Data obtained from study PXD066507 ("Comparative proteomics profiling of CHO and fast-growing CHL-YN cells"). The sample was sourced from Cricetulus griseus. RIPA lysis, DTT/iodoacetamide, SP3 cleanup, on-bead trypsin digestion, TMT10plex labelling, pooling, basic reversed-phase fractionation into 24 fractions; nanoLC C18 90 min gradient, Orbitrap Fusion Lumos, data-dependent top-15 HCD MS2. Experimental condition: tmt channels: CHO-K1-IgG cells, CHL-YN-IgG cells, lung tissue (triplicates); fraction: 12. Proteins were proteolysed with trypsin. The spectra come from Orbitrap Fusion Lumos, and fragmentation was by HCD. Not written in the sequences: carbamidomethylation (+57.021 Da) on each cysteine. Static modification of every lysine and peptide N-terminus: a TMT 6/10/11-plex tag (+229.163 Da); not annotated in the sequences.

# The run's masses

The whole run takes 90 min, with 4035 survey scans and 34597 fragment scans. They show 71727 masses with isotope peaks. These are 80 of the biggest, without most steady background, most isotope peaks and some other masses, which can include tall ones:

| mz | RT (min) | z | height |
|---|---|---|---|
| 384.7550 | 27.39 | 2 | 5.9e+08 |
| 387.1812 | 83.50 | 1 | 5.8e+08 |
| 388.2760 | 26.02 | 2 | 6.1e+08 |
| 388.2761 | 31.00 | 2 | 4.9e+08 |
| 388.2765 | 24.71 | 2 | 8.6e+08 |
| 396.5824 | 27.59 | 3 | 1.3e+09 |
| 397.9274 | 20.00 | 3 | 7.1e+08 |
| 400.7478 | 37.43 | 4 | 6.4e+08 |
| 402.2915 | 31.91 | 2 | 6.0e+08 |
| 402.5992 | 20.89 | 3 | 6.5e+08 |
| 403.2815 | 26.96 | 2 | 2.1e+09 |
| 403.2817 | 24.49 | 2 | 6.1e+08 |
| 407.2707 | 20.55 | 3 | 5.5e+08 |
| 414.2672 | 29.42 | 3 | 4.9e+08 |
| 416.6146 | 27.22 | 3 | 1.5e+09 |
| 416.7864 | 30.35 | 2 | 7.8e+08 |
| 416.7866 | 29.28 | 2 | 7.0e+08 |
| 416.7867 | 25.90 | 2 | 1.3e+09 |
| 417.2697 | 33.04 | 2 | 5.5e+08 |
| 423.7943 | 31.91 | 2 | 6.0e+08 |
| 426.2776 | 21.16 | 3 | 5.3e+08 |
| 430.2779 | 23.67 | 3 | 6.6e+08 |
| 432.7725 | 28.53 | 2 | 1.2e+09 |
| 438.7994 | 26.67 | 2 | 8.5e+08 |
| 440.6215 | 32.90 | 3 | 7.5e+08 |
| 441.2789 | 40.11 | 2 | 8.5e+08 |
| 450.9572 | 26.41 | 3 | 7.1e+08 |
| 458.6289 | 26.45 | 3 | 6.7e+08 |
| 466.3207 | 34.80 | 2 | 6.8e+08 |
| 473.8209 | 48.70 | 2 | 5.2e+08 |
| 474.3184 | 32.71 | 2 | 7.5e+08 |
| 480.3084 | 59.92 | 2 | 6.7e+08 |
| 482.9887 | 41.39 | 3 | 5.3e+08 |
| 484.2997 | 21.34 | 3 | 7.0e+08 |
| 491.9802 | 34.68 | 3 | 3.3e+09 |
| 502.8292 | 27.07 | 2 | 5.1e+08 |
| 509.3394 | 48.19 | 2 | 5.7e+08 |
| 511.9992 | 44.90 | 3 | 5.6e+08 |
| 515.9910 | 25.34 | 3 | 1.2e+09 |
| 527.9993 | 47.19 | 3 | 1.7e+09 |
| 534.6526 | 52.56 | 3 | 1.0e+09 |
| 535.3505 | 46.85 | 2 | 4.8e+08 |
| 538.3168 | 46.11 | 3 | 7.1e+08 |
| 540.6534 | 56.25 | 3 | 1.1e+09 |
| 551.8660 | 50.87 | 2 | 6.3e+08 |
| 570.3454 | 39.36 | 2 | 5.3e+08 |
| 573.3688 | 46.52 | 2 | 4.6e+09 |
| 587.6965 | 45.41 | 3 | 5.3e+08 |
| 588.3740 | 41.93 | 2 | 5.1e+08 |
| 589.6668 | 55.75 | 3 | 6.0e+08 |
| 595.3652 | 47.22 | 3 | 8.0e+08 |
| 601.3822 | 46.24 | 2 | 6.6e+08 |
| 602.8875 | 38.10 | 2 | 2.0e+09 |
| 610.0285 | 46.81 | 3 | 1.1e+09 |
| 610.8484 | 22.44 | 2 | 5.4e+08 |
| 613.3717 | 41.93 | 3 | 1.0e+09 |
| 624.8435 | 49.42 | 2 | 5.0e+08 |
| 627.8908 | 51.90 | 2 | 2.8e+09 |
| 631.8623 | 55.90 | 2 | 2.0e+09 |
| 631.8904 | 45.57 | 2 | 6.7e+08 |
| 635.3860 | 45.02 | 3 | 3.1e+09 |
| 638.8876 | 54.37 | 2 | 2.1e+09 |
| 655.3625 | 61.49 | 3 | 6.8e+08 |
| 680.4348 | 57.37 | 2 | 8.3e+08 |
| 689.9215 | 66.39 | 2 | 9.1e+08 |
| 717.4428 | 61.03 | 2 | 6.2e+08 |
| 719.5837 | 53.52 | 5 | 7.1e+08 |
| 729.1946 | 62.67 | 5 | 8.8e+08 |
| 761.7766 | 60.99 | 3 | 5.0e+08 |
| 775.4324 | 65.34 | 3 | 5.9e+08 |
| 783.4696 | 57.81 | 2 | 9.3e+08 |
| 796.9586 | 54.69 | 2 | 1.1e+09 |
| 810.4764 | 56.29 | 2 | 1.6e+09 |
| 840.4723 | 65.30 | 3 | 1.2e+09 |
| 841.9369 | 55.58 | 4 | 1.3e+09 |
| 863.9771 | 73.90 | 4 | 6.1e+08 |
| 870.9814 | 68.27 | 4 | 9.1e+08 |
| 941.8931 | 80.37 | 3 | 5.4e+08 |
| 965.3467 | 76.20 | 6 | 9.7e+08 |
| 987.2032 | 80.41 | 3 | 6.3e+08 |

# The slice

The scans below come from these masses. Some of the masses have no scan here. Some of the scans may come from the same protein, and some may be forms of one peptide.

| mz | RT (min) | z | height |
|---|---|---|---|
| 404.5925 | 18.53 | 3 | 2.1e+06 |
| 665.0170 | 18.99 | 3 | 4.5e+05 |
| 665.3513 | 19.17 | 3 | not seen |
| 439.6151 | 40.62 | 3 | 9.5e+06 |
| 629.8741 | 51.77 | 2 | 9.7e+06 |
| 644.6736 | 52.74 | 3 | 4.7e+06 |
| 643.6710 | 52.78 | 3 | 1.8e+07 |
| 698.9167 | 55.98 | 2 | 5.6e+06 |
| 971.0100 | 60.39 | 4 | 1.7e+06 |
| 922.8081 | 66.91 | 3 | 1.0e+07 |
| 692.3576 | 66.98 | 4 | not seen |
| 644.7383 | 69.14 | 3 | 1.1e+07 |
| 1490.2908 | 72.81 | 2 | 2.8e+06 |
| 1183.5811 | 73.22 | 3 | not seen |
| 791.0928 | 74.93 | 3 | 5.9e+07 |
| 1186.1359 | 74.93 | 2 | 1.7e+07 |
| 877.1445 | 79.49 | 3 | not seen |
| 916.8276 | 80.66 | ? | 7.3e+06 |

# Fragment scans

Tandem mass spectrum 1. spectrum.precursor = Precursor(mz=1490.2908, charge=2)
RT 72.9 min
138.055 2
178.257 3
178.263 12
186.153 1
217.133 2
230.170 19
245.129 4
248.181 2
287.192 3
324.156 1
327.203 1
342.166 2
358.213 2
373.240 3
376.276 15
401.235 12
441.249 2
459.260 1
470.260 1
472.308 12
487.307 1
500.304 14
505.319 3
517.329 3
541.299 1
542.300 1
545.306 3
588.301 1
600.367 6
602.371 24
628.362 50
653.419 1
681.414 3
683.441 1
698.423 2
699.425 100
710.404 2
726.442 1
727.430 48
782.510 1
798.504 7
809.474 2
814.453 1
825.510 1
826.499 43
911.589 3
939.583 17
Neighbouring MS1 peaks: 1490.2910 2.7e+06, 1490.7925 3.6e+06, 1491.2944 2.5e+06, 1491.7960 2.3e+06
Candidates, best first:
#1 GNVQVVIPFLTESYSSSQDPPEK	99%
What each peak is:
| m/z | ion |
|---|---|
| 699.43 | y4 |
| 628.36 | b4 |
| 727.43 | b5 |
| 826.50 | b6 |
| 602.37 | y3 |
| 230.17 | whole tag |
| 939.58 | b7 |
| 376.28 | y1 |
| 500.30 | b3 |
| 401.24 | b2 |
| 472.31 | a3 |
| 798.50 | a6 |
| 600.37 | a4 |
| 245.13 | internal-PF |
| 505.32 | y2 |
| 681.41 | y4-H2O |
| 911.59 | a7 |
| 287.19 | b1 |
| 373.24 | a2 |
| 809.47 | b6-NH3 |
| 358.21 | internal-IPF |
| 217.13 | internal-PF-CO |
| 441.25 | internal-NVQV |
| 710.40 | b5-NH3 |
| 814.45 | y5 |
| 487.31 | y2-H2O |
| 324.16 | internal-PPE |
| 459.26 | internal-PFLT |
| 588.30 | internal-PFLTE |
| 327.20 | internal-VQV |

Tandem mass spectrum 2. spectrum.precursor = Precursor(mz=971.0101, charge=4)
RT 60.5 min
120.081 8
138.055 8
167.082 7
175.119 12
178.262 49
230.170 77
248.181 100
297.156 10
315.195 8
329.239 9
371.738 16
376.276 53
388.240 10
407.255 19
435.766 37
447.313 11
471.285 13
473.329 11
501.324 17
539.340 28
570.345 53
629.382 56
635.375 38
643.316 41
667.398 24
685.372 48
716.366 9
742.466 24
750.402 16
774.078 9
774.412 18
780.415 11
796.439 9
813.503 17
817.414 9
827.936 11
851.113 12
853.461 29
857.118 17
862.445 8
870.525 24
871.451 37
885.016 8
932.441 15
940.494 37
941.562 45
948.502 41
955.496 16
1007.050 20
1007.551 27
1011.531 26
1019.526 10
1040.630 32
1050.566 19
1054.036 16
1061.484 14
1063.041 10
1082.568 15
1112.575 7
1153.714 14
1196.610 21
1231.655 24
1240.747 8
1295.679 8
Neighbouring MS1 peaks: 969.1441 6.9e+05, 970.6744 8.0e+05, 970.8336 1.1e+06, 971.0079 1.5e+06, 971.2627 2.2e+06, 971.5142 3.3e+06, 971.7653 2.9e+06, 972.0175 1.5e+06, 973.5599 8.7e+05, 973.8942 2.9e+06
Candidates, best first:
#1 VSGPDPKPGSNCSPAQSVLSQVPSVPTNGMAK	90%
What each peak is:
| m/z | ion |
|---|---|
| 230.17 | whole tag |
| 376.28 | y1 |
| 570.35 | b4 |
| 685.37 | b5 |
| 635.38 | y4 |
| 871.45 | b13++ |
| 667.40 | internal-PDPK |
| 955.50 | b15++ |
| 1054.04 | b17-H2O++ |
| 827.94 | b12++ |
| 447.31 | y2 |
| 1019.53 | b16++ |
| 1063.04 | b17++ |
| 297.16 | internal-PAQ |
| 329.24 | b1 |
| 862.45 | b13-H2O++ |
| 1112.58 | b18++ |

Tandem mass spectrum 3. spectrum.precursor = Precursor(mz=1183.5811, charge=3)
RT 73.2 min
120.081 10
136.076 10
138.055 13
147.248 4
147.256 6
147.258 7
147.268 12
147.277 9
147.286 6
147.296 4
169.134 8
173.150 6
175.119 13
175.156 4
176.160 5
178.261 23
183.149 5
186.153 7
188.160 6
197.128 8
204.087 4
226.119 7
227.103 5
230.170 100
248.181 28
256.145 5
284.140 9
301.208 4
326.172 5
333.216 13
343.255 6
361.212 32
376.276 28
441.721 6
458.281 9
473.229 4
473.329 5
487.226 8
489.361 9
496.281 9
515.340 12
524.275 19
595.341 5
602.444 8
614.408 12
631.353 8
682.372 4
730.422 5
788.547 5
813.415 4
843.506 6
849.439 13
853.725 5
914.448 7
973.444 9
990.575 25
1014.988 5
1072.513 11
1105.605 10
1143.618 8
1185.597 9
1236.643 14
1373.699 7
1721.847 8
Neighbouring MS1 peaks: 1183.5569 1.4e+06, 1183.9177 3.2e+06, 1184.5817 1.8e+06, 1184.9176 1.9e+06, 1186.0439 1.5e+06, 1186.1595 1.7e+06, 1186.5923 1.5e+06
Candidates, best first:
#1 MYPIDFEKDDDSNFHMDFIVAASNLR	99%
What each peak is:
| m/z | ion |
|---|---|
| 230.17 | whole tag |
| 361.21 | b1 |
| 990.58 | y9 |
| 524.28 | b2 |
| 1236.64 | y11 |
| 175.12 | y1 |
| 333.22 | a1 |
| 849.44 | b5 |
| 136.08 | Imm-Y |
| 1105.61 | y10 |
| 120.08 | Imm-F |
| 496.28 | a2 |
| 1721.85 | y15 |
| 631.35 | y6 |
| 914.45 | b11++ |
| 1373.70 | y12 |
| 843.51 | y8 |
| 1014.99 | b13++ |
| 730.42 | y7 |
| 326.17 | internal-PID |

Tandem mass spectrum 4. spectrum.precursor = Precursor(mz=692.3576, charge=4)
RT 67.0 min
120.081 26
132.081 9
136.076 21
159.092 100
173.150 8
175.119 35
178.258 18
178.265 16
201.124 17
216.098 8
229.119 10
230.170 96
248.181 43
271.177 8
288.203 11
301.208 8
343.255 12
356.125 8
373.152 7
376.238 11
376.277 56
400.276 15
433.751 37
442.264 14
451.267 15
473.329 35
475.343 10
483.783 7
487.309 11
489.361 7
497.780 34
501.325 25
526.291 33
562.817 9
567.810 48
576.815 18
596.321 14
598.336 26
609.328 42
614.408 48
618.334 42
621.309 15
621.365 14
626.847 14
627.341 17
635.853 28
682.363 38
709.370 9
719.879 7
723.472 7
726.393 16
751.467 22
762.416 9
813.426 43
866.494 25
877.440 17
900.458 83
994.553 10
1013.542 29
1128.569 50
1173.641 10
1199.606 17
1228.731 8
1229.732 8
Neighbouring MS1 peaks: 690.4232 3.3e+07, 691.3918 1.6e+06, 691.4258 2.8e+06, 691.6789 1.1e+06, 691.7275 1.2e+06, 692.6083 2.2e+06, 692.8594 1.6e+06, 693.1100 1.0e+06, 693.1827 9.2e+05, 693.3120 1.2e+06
Candidates, best first:
#1 AVTLHDQGTTQWADLSSQFYLR	99%
What each peak is:
| m/z | ion |
|---|---|
| 159.09 | Imm-W |
| 230.17 | whole tag |
| 900.46 | y7 |
| 1128.57 | y9 |
| 567.81 | b9-H2O++ |
| 614.41 | b4 |
| 813.43 | y6 |
| 618.33 | b10-H2O++ |
| 682.36 | b11-H2O++ |
| 433.75 | b6++ |
| 175.12 | y1 |
| 473.33 | a3 |
| 497.78 | b7++ |
| 526.29 | b8++ |
| 1013.54 | y8 |
| 120.08 | Imm-F |
| 598.34 | y4 |
| 866.49 | b6 |
| 501.33 | b3 |
| 751.47 | b5 |
| 136.08 | Imm-Y |
| 576.82 | b9++ |
| 201.12 | internal-VT |
| 1199.61 | y10 |
| 627.34 | b10++ |
| 877.44 | b14++ |
| 726.39 | y5 |
| 451.27 | y3 |
| 400.28 | b2 |
| 288.20 | y2 |
| 376.24 | b5++ |
| 994.55 | b7 |
| 229.12 | internal-DL |
| 709.37 | y5-NH3 |
| 301.21 | b1 |
| 271.18 | y2-NH3 |
| 216.10 | internal-SQ |
| 373.15 | internal-WAD |
| 723.47 | a5 |

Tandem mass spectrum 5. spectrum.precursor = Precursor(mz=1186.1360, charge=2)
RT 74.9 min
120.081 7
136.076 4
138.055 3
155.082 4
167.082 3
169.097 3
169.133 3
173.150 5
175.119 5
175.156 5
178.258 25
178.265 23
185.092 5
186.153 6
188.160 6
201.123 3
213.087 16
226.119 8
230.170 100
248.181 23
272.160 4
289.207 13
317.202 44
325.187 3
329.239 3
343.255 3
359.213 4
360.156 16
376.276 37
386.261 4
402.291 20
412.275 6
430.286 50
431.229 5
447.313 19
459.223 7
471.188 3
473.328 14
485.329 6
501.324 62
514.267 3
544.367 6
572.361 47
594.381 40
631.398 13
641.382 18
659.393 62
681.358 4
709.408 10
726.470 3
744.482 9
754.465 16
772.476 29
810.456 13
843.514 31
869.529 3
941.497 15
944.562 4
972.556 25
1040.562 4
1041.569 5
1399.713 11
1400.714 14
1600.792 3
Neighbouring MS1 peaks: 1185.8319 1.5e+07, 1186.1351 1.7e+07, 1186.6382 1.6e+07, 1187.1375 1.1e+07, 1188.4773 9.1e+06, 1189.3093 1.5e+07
Candidates, best first:
#1 SLAASLAEPDFVMTDFAK	99%
What each peak is:
| m/z | ion |
|---|---|
| 230.17 | whole tag |
| 501.32 | b3 |
| 659.39 | b5 |
| 430.29 | b2 |
| 572.36 | b4 |
| 317.20 | b1 |
| 594.38 | y3 |
| 376.28 | y1 |
| 843.51 | b7 |
| 772.48 | b6 |
| 972.56 | b8 |
| 402.29 | a2 |
| 447.31 | y2 |
| 641.38 | b5-H2O |
| 360.16 | internal-PDF |
| 213.09 | internal-PD |
| 754.47 | b6-H2O |
| 941.50 | y6 |
| 1400.71 | y10 isotope |
| 473.33 | a3 |
| 631.40 | a5 |
| 810.46 | y5 |
| 289.21 | a1 |
| 1399.71 | y10 |
| 709.41 | y4 |
| 744.48 | a6 |
| 459.22 | internal-PDFV |
| 120.08 | Imm-F |
| 412.28 | b2-H2O |
| 544.37 | a4 |
| 185.09 | internal-PD-CO |
| 1041.57 | y7 isotope |
| 944.56 | a8 |
| 1040.56 | y7 |
| 272.16 | internal-ASL |
| 201.12 | internal-SL |

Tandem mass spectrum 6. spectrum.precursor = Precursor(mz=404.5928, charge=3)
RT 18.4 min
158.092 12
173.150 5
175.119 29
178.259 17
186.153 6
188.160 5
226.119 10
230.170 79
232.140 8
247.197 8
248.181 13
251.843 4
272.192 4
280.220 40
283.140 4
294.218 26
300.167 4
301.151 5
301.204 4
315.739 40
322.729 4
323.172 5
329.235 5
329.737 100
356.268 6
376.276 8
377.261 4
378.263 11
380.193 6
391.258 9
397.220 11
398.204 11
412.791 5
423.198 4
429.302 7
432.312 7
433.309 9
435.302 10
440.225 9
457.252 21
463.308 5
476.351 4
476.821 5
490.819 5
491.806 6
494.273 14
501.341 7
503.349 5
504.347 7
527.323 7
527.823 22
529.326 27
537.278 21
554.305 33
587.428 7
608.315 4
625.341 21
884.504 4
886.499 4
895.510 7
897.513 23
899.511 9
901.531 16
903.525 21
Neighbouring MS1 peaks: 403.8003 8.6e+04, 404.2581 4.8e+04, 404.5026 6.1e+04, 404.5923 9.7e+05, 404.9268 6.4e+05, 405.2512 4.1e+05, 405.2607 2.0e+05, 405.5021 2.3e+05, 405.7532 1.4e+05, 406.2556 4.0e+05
Candidates, best first:
#1 KAPPQGR	99%
What each peak is:
| m/z | ion |
|---|---|
| 329.74 | b2++ |
| 230.17 | whole tag |
| 554.31 | y5 |
| 175.12 | y1 |
| 294.22 | b1++ |
| 457.25 | y4 |
| 537.28 | y5-NH3 |
| 625.34 | y6 |
| 158.09 | y1-NH3 |
| 378.26 | b3++ |
| 440.23 | y4-NH3 |
| 232.14 | y2 |
| 587.43 | b1 |
| 380.19 | internal-PPQG |
| 323.17 | internal-PPQ |
| 490.82 | b5++ |
| 283.14 | internal-PQG |
| 608.32 | y6-NH3 |

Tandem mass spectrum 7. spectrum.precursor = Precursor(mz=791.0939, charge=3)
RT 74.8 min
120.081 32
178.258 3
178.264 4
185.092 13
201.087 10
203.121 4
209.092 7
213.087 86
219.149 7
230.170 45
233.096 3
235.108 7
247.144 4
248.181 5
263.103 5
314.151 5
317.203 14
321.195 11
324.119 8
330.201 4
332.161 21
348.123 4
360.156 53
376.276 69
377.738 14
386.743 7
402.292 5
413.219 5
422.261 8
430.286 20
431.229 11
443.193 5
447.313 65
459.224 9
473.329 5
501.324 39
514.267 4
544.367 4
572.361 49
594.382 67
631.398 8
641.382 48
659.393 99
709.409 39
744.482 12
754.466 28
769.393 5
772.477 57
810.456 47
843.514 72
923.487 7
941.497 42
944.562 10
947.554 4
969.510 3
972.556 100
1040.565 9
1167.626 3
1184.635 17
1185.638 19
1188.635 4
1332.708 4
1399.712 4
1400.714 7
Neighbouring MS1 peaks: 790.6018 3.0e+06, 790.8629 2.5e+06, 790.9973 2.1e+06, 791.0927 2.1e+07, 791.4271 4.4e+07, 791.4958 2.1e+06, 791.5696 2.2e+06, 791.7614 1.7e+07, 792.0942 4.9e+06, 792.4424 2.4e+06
Same neutral mass as scan 5, at another charge and at about the same time. The peaks in common include scan 5's y1, y2, y3, y4, y5, y6, y7 and y10.
Candidates, best first:
#1 SLAASLAEPDFVMTDFAK	99%
What each peak is:
| m/z | ion |
|---|---|
| 972.56 | b8 |
| 659.39 | b5 |
| 213.09 | internal-PD |
| 843.51 | b7 |
| 376.28 | y1 |
| 594.38 | y3 |
| 447.31 | y2 |
| 772.48 | b6 |
| 360.16 | internal-PDF |
| 572.36 | b4 |
| 641.38 | b5-H2O |
| 810.46 | y5 |
| 230.17 | whole tag |
| 941.50 | y6 |
| 709.41 | y4 |
| 501.32 | b3 |
| 120.08 | Imm-F |
| 754.47 | b6-H2O |
| 332.16 | internal-VMT |
| 430.29 | b2 |
| 1185.64 | b10 isotope |
| 1184.64 | b10 |
| 317.20 | b1 |
| 185.09 | internal-PD-CO |
| 744.48 | a6 |
| 944.56 | a8 |
| 201.09 | internal-AE |
| 1040.57 | y7 |
| 459.22 | internal-PDFV |
| 631.40 | a5 |
| 235.11 | internal-DF-CO |
| 923.49 | y6-H2O |
| 219.15 | internal-FV-CO |
| 402.29 | a2 |
| 473.33 | a3 |
| 263.10 | internal-DF |
| 1399.71 | y10 |
| 348.12 | internal-MTD |
| 544.37 | a4 |
| 247.14 | internal-FV |
| 233.10 | internal-MT |

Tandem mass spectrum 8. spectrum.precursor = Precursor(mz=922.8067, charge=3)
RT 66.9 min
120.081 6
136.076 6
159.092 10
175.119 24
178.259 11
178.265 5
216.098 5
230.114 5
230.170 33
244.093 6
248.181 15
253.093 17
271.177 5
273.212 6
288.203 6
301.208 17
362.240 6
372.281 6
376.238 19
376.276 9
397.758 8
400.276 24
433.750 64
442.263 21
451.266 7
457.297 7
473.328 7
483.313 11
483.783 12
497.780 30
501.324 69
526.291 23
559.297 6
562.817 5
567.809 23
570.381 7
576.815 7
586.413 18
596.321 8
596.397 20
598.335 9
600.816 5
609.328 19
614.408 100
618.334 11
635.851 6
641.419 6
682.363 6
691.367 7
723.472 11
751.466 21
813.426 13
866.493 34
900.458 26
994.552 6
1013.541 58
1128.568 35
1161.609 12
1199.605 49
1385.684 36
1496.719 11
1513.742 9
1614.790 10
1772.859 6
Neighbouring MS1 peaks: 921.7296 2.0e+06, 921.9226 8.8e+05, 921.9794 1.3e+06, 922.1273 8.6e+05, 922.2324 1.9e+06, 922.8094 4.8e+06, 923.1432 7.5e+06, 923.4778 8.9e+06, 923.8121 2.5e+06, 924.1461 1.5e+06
Same neutral mass as scan 4, in a different charge state and at about the same time. Recurring here: scan 4's y2, y3, y4, y6, y7, y8, y9 and y10.
Candidates, best first:
#1 AVTLHDQGTTQWADLSSQFYLR	99%
What each peak is:
| m/z | ion |
|---|---|
| 614.41 | b4 |
| 501.32 | b3 |
| 433.75 | b6++ |
| 1013.54 | y8 |
| 1199.61 | y10 |
| 1385.68 | y11 |
| 1128.57 | y9 |
| 866.49 | b6 |
| 230.17 | whole tag |
| 497.78 | b7++ |
| 900.46 | y7 |
| 400.28 | b2 |
| 175.12 | y1 |
| 526.29 | b8++ |
| 567.81 | b9-H2O++ |
| 751.47 | b5 |
| 596.40 | b4-H2O |
| 376.24 | b5++ |
| 586.41 | a4 |
| 253.09 | internal-HD |
| 301.21 | b1 |
| 813.43 | y6 |
| 618.33 | b10-H2O++ |
| 483.31 | b3-H2O |
| 723.47 | a5 |
| 1496.72 | y12-NH3 |
| 159.09 | Imm-W |
| 1614.79 | y13 |
| 1513.74 | y12 |
| 598.34 | y4 |
| 451.27 | y3 |
| 473.33 | a3 |
| 576.82 | b9++ |
| 691.37 | b11++ |
| 994.55 | b7 |
| 244.09 | internal-DQ |
| 682.36 | b11-H2O++ |
| 372.28 | a2 |
| 120.08 | Imm-F |
| 1772.86 | y15 |
| 273.21 | a1 |
| 136.08 | Imm-Y |
| 288.20 | y2 |
| 230.11 | internal-TQ |
| 271.18 | y2-NH3 |
| 216.10 | internal-SQ |

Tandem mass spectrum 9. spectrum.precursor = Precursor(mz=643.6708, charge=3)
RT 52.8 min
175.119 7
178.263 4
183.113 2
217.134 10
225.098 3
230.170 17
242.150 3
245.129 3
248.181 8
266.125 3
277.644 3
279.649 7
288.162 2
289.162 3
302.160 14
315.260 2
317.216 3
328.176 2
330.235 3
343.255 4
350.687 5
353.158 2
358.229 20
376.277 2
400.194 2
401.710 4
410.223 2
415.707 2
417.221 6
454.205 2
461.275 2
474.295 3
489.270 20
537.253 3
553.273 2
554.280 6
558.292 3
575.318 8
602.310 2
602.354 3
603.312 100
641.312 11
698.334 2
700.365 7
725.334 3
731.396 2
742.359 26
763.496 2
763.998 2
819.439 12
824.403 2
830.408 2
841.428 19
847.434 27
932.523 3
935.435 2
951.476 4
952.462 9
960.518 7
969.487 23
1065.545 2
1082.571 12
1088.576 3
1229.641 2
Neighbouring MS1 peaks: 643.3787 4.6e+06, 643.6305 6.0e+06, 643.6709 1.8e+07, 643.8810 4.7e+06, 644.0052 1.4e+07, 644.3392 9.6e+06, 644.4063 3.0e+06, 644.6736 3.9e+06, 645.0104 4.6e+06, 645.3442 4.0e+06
Candidates, best first:
#1 QMNPFIQVTSHQNR	99%
What each peak is:
| m/z | ion |
|---|---|
| 603.31 | b3 |
| 847.43 | b5 |
| 742.36 | y6 |
| 969.49 | y8 |
| 358.23 | b1 |
| 489.27 | b2 |
| 841.43 | y7 |
| 230.17 | whole tag |
| 819.44 | a5 |
| 1082.57 | y9 |
| 641.31 | y5 |
| 217.13 | internal-PF-CO |
| 952.46 | y8-NH3 |
| 575.32 | a3 |
| 175.12 | y1 |
| 960.52 | b6 |
| 700.37 | b4 |
| 554.28 | y4 |
| 417.22 | y3 |
| 951.48 | y8-H2O |
| 225.10 | internal-SH |
| 277.64 | y4++ |
| 330.24 | a1 |
| 245.13 | internal-PF |
| 537.25 | y4-NH3 |
| 932.52 | a6 |
| 289.16 | y2 |
| 725.33 | y6-NH3 |
| 266.13 | internal-HQ |
| 1088.58 | b7 |
| 242.15 | internal-IQ |
| 830.41 | b5-NH3 |
| 824.40 | y7-NH3 |
| 400.19 | y3-NH3 |
| 461.28 | a2 |
| 1065.55 | y9-NH3 |
| 1229.64 | y10 |
| 454.21 | internal-TSHQ |
| 353.16 | internal-SHQ |

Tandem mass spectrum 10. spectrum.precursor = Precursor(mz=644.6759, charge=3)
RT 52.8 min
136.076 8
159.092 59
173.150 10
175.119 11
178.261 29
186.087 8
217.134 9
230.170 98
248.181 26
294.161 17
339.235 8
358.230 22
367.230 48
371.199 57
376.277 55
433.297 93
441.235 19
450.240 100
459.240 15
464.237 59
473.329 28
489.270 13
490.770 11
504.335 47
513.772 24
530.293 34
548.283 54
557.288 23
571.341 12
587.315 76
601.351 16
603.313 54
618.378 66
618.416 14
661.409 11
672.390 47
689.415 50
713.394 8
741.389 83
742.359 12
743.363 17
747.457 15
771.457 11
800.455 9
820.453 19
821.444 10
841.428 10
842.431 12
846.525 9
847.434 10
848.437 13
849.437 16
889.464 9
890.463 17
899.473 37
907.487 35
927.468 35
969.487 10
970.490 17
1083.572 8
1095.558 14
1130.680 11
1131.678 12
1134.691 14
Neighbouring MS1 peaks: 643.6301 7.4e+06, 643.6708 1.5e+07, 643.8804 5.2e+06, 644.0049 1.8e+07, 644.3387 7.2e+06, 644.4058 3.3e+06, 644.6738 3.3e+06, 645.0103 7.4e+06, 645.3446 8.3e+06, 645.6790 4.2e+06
Candidates, best first:
#1 QMNPFIQVTSHQNR selected as M+3	80%
What each peak is:
| m/z | ion |
|---|---|
| 230.17 | whole tag |
| 603.31 | b3 |
| 358.23 | b1 |
| 743.36 | y6 isotope |
| 970.49 | y8 isotope |
| 849.44 | b5 2nd isotope |
| 848.44 | b5 isotope |
| 489.27 | b2 |
| 742.36 | y6 |
| 842.43 | y7 isotope |
| 175.12 | y1 |
| 841.43 | y7 |
| 847.43 | b5 |
| 969.49 | y8 |

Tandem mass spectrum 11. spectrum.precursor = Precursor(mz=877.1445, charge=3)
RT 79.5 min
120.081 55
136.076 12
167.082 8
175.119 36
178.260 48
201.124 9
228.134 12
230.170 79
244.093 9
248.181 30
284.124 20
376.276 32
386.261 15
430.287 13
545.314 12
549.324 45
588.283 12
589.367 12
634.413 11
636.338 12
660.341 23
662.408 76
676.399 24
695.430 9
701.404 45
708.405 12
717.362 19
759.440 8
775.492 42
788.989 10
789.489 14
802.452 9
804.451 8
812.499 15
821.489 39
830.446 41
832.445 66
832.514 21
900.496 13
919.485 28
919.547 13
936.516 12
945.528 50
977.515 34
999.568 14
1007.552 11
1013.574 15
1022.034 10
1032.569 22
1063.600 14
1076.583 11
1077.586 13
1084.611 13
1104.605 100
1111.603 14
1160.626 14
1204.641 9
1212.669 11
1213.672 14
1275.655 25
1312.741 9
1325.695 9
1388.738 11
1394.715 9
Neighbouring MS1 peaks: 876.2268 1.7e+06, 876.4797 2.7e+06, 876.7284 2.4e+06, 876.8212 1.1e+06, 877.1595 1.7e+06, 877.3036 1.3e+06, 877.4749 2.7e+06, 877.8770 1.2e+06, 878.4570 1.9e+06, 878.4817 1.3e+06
Candidates, best first:
#1 GVYIIGSSGFDSIPADLGVLYTR	99%
What each peak is:
| m/z | ion |
|---|---|
| 1104.61 | y10 |
| 230.17 | whole tag |
| 662.41 | b4 |
| 120.08 | Imm-F |
| 549.32 | b3 |
| 775.49 | b5 |
| 821.49 | y7 |
| 175.12 | y1 |
| 919.49 | y8-NH3 |
| 832.51 | b6 |
| 284.12 | internal-PAD |
| 386.26 | b2 |
| 1063.60 | b9 |
| 919.55 | b7 |
| 136.08 | Imm-Y |
| 936.52 | y8 |
| 708.41 | y6 |
| 634.41 | a4 |
| 1007.55 | y9 |
| 1394.72 | b12-H2O |
| 1325.70 | b11 |

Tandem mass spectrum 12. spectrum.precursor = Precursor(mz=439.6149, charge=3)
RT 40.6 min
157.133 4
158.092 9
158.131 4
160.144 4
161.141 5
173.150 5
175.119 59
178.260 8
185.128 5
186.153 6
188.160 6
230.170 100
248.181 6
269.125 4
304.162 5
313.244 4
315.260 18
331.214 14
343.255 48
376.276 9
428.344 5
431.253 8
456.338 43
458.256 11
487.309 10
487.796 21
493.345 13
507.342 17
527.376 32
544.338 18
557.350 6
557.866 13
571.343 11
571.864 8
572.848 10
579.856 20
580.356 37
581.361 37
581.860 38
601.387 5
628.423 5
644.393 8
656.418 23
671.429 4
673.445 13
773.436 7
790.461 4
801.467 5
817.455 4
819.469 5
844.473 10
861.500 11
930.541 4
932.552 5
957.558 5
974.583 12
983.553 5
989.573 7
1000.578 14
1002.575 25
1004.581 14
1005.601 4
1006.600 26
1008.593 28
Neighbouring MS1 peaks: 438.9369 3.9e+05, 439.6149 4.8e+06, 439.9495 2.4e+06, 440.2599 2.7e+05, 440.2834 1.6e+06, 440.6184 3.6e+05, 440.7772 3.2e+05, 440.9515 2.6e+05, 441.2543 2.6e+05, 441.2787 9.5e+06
Candidates, best first:
#1 LLAEKER	99%
What each peak is:
| m/z | ion |
|---|---|
| 230.17 | whole tag |
| 175.12 | y1 |
| 343.26 | b1 |
| 456.34 | b2 |
| 527.38 | b3 |
| 656.42 | b4 |
| 487.80 | y6++ |
| 315.26 | a1 |
| 507.34 | b5++ |
| 331.21 | y3++ |
| 974.58 | y6 |
| 861.50 | y5 |
| 844.47 | y5-NH3 |
| 158.09 | y1-NH3 |
| 644.39 | y3-NH3 |
| 431.25 | y5++ |
| 571.86 | b6++ |
| 773.44 | y4-NH3 |
| 628.42 | a4 |
| 957.56 | y6-NH3 |
| 428.34 | a2 |
| 304.16 | y2 |
| 790.46 | y4 |
| 671.43 | internal-LAEK |

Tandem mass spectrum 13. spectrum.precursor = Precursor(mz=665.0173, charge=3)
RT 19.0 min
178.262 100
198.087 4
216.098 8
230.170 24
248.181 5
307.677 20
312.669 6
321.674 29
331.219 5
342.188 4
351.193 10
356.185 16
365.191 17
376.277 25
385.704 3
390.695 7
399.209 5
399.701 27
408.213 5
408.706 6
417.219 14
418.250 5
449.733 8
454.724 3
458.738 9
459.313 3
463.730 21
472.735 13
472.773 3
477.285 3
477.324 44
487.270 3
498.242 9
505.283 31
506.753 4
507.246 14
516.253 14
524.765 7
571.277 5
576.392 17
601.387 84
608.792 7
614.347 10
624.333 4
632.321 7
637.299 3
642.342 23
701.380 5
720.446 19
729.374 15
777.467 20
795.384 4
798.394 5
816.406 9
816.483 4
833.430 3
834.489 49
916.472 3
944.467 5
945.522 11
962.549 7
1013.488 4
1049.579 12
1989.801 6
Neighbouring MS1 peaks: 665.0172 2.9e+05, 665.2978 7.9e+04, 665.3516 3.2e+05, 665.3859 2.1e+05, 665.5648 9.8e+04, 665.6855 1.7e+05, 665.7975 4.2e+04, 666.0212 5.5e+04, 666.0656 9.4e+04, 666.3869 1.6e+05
Candidates, best first:
#1 TSSHSSQSQGGGSVTK	99%
What each peak is:
| m/z | ion |
|---|---|
| 834.49 | y7 |
| 477.32 | y2 |
| 505.28 | b3 |
| 321.67 | b4++ |
| 399.70 | b6-H2O++ |
| 376.28 | y1 |
| 230.17 | whole tag |
| 642.34 | b4 |
| 463.73 | b7-H2O++ |
| 777.47 | y6 |
| 720.45 | y5 |
| 365.19 | b5++ |
| 576.39 | y3 |
| 356.19 | b5-H2O++ |
| 729.37 | b5 |
| 516.25 | b8++ |
| 507.25 | b8-H2O++ |
| 472.74 | b7++ |
| 1049.58 | y9 |
| 945.52 | y8-NH3 |
| 614.35 | a4 |
| 816.41 | b6 |
| 216.10 | internal-SQ |
| 608.79 | b10++ |
| 962.55 | y8 |
| 408.71 | b6++ |
| 312.67 | b4-H2O++ |
| 798.39 | b6-H2O |
| 571.28 | b9-H2O++ |
| 418.25 | b2 |
| 944.47 | b7 |
| 331.22 | b1 |
| 701.38 | a5 |
| 816.48 | y7-H2O |
| 198.09 | internal-SQ-H2O |
| 1013.49 | b8-H2O |
| 624.33 | b4-H2O |
| 637.30 | b11++ |
| 916.47 | a7 |
| 477.29 | a3 |
| 487.27 | b3-H2O |
| 472.77 | y8-H2O++ |
| 459.31 | y2-H2O |

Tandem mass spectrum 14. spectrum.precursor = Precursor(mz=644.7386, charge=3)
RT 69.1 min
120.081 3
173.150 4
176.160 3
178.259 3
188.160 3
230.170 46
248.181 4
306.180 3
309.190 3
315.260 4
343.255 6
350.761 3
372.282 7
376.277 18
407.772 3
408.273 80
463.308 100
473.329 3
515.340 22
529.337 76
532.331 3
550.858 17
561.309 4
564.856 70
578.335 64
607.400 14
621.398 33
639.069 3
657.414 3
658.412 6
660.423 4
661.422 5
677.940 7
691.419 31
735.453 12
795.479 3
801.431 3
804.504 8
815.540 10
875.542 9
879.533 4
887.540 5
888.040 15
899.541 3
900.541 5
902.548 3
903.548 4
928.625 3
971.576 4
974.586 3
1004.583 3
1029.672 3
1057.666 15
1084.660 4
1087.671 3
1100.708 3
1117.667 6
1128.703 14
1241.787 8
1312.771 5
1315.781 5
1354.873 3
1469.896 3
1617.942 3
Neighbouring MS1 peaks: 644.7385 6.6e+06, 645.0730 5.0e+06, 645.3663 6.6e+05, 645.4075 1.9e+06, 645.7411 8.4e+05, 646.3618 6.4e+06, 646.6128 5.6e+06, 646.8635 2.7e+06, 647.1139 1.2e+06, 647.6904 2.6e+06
Candidates, best first:
#1 LKDLEALLN[Deamidated]SK	99%
What each peak is:
| m/z | ion |
|---|---|
| 463.31 | y2 |
| 408.27 | b3++ |
| 529.34 | b5++ |
| 564.86 | b6++ |
| 578.34 | y3 |
| 230.17 | whole tag |
| 621.40 | b7++ |
| 691.42 | y4 |
| 376.28 | y1 |
| 1057.67 | b5 |
| 1128.70 | b6 |
| 735.45 | b9++ |
| 815.54 | b3 |
| 875.54 | y6 |
| 804.50 | y5 |
| 1241.79 | b7 |
| 677.94 | b8++ |
| 343.26 | b1 |
| 1117.67 | y8 |
| 561.31 | y3-NH3 |
| 315.26 | a1 |
| 1100.71 | a6 |
| 1469.90 | b9 |
| 928.63 | b4 |
| 639.07 | prec-NH3+++ |
| 1004.58 | y7 |
| 350.76 | b2++ |
| 1029.67 | a5 |
| 795.48 | y10++ |
| 1354.87 | b8 |

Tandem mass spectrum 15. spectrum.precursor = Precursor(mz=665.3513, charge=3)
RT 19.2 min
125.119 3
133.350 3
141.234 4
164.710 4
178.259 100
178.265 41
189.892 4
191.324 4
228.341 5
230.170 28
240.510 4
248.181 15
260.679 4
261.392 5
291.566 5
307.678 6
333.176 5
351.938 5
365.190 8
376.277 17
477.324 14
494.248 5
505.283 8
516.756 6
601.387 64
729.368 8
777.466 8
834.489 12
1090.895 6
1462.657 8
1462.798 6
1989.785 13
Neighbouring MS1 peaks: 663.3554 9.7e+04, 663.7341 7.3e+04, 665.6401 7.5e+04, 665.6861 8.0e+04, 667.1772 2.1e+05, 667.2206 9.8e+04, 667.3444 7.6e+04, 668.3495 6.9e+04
Candidates, best first:
#1 TSSHSSQSQGGGSVTK selected as M+1	90%
What each peak is:
| m/z | ion |
|---|---|
| 230.17 | whole tag |
| 376.28 | y1 |
| 477.32 | y2 |
| 834.49 | y7 |
| 365.19 | b5++ |
| 729.37 | b5 |
| 505.28 | b3 |
| 777.47 | y6 |

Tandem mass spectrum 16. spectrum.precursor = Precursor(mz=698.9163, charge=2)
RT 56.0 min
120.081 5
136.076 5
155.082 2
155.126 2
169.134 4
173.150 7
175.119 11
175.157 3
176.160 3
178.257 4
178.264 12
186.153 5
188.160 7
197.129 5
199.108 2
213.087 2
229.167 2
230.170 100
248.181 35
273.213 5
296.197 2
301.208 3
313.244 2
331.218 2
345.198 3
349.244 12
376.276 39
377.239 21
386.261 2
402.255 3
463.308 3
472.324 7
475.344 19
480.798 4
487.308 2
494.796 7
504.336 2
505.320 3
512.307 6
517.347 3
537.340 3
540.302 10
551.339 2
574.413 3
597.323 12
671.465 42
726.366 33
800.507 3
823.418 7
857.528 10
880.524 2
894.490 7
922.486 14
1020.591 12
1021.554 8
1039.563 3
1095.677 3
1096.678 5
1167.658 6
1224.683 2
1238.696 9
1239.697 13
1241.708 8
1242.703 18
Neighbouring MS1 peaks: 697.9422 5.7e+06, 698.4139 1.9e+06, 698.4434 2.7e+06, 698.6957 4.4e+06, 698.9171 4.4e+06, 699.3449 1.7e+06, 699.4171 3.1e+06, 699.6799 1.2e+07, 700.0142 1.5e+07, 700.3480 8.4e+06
Candidates, best first:
#1 FYGEPVVK	99%
What each peak is:
| m/z | ion |
|---|---|
| 230.17 | whole tag |
| 671.47 | y4 |
| 376.28 | y1 |
| 726.37 | b4 |
| 377.24 | b1 |
| 475.34 | y2 |
| 922.49 | b6 |
| 1020.59 | y7 |
| 597.32 | b3 |
| 349.24 | a1 |
| 857.53 | y6 |
| 540.30 | b2 |
| 1021.55 | b7 |
| 823.42 | b5 |
| 894.49 | a6 |
| 512.31 | a2 |
| 136.08 | Imm-Y |
| 120.08 | Imm-F |
| 197.13 | internal-PV |
| 169.13 | internal-PV-CO |
| 800.51 | y5 |
| 574.41 | y3 |
| 296.20 | internal-PVV |

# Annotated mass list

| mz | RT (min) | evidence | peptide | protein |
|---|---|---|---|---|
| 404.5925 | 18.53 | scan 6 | KAPPQGR | NSF |
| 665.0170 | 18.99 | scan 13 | TSSHSSQSQGGGSVTK | Lmna |
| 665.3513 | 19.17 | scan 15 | TSSHSSQSQGGGSVTK selected as M+1 | Lmna |
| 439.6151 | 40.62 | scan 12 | LLAEKER | Lmna |
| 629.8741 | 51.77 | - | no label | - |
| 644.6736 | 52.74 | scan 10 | QMNPFIQVTSHQNR selected as M+3 (uncertain) | Uba1, if the peptide is right |
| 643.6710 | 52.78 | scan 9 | QMNPFIQVTSHQNR | Uba1 |
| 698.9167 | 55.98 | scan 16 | FYGEPVVK | Sccpdh |
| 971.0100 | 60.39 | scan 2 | VSGPDPKPGSNCSPAQSVLSQVPSVPTNGMAK | Uba1 |
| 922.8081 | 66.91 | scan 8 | AVTLHDQGTTQWADLSSQFYLR | Uba1 |
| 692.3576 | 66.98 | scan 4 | AVTLHDQGTTQWADLSSQFYLR | Uba1 |
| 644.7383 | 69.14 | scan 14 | LKDLEALLN[Deamidated]SK | Lmna |
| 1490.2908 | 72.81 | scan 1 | GNVQVVIPFLTESYSSSQDPPEK | Uba1 |
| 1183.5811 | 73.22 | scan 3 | MYPIDFEKDDDSNFHMDFIVAASNLR | Uba1 |
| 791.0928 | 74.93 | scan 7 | SLAASLAEPDFVMTDFAK | Uba1 |
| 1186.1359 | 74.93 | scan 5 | SLAASLAEPDFVMTDFAK | Uba1 |
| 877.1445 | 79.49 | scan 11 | GVYIIGSSGFDSIPADLGVLYTR | Sccpdh |
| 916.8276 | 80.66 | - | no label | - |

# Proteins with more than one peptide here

- Scans 1, 2, 3, 4, 5, 7, 8 and 9: 6 peptides of Ubiquitin-like modifier-activating enzyme 1 (Uba1, G3IBG3). These scans cover residues 12-43, 98-119, 305-322, 538-551, 605-627 and 844-869 of its 1058 residues. Scan 10 may belong here too.
- Scans 11 and 16: 2 peptides of Saccharopine dehydrogenase-like oxidoreductase (Sccpdh, A0A3L7HIG1). These scans cover residues 104-111 and 145-167 of its 429 residues.
- Scans 12, 13, 14 and 15: 3 peptides of Prelamin-A/C (Lmna, A0A9J7J7R1). These scans cover residues 184-194, 387-393 and 452-467 of its 713 residues.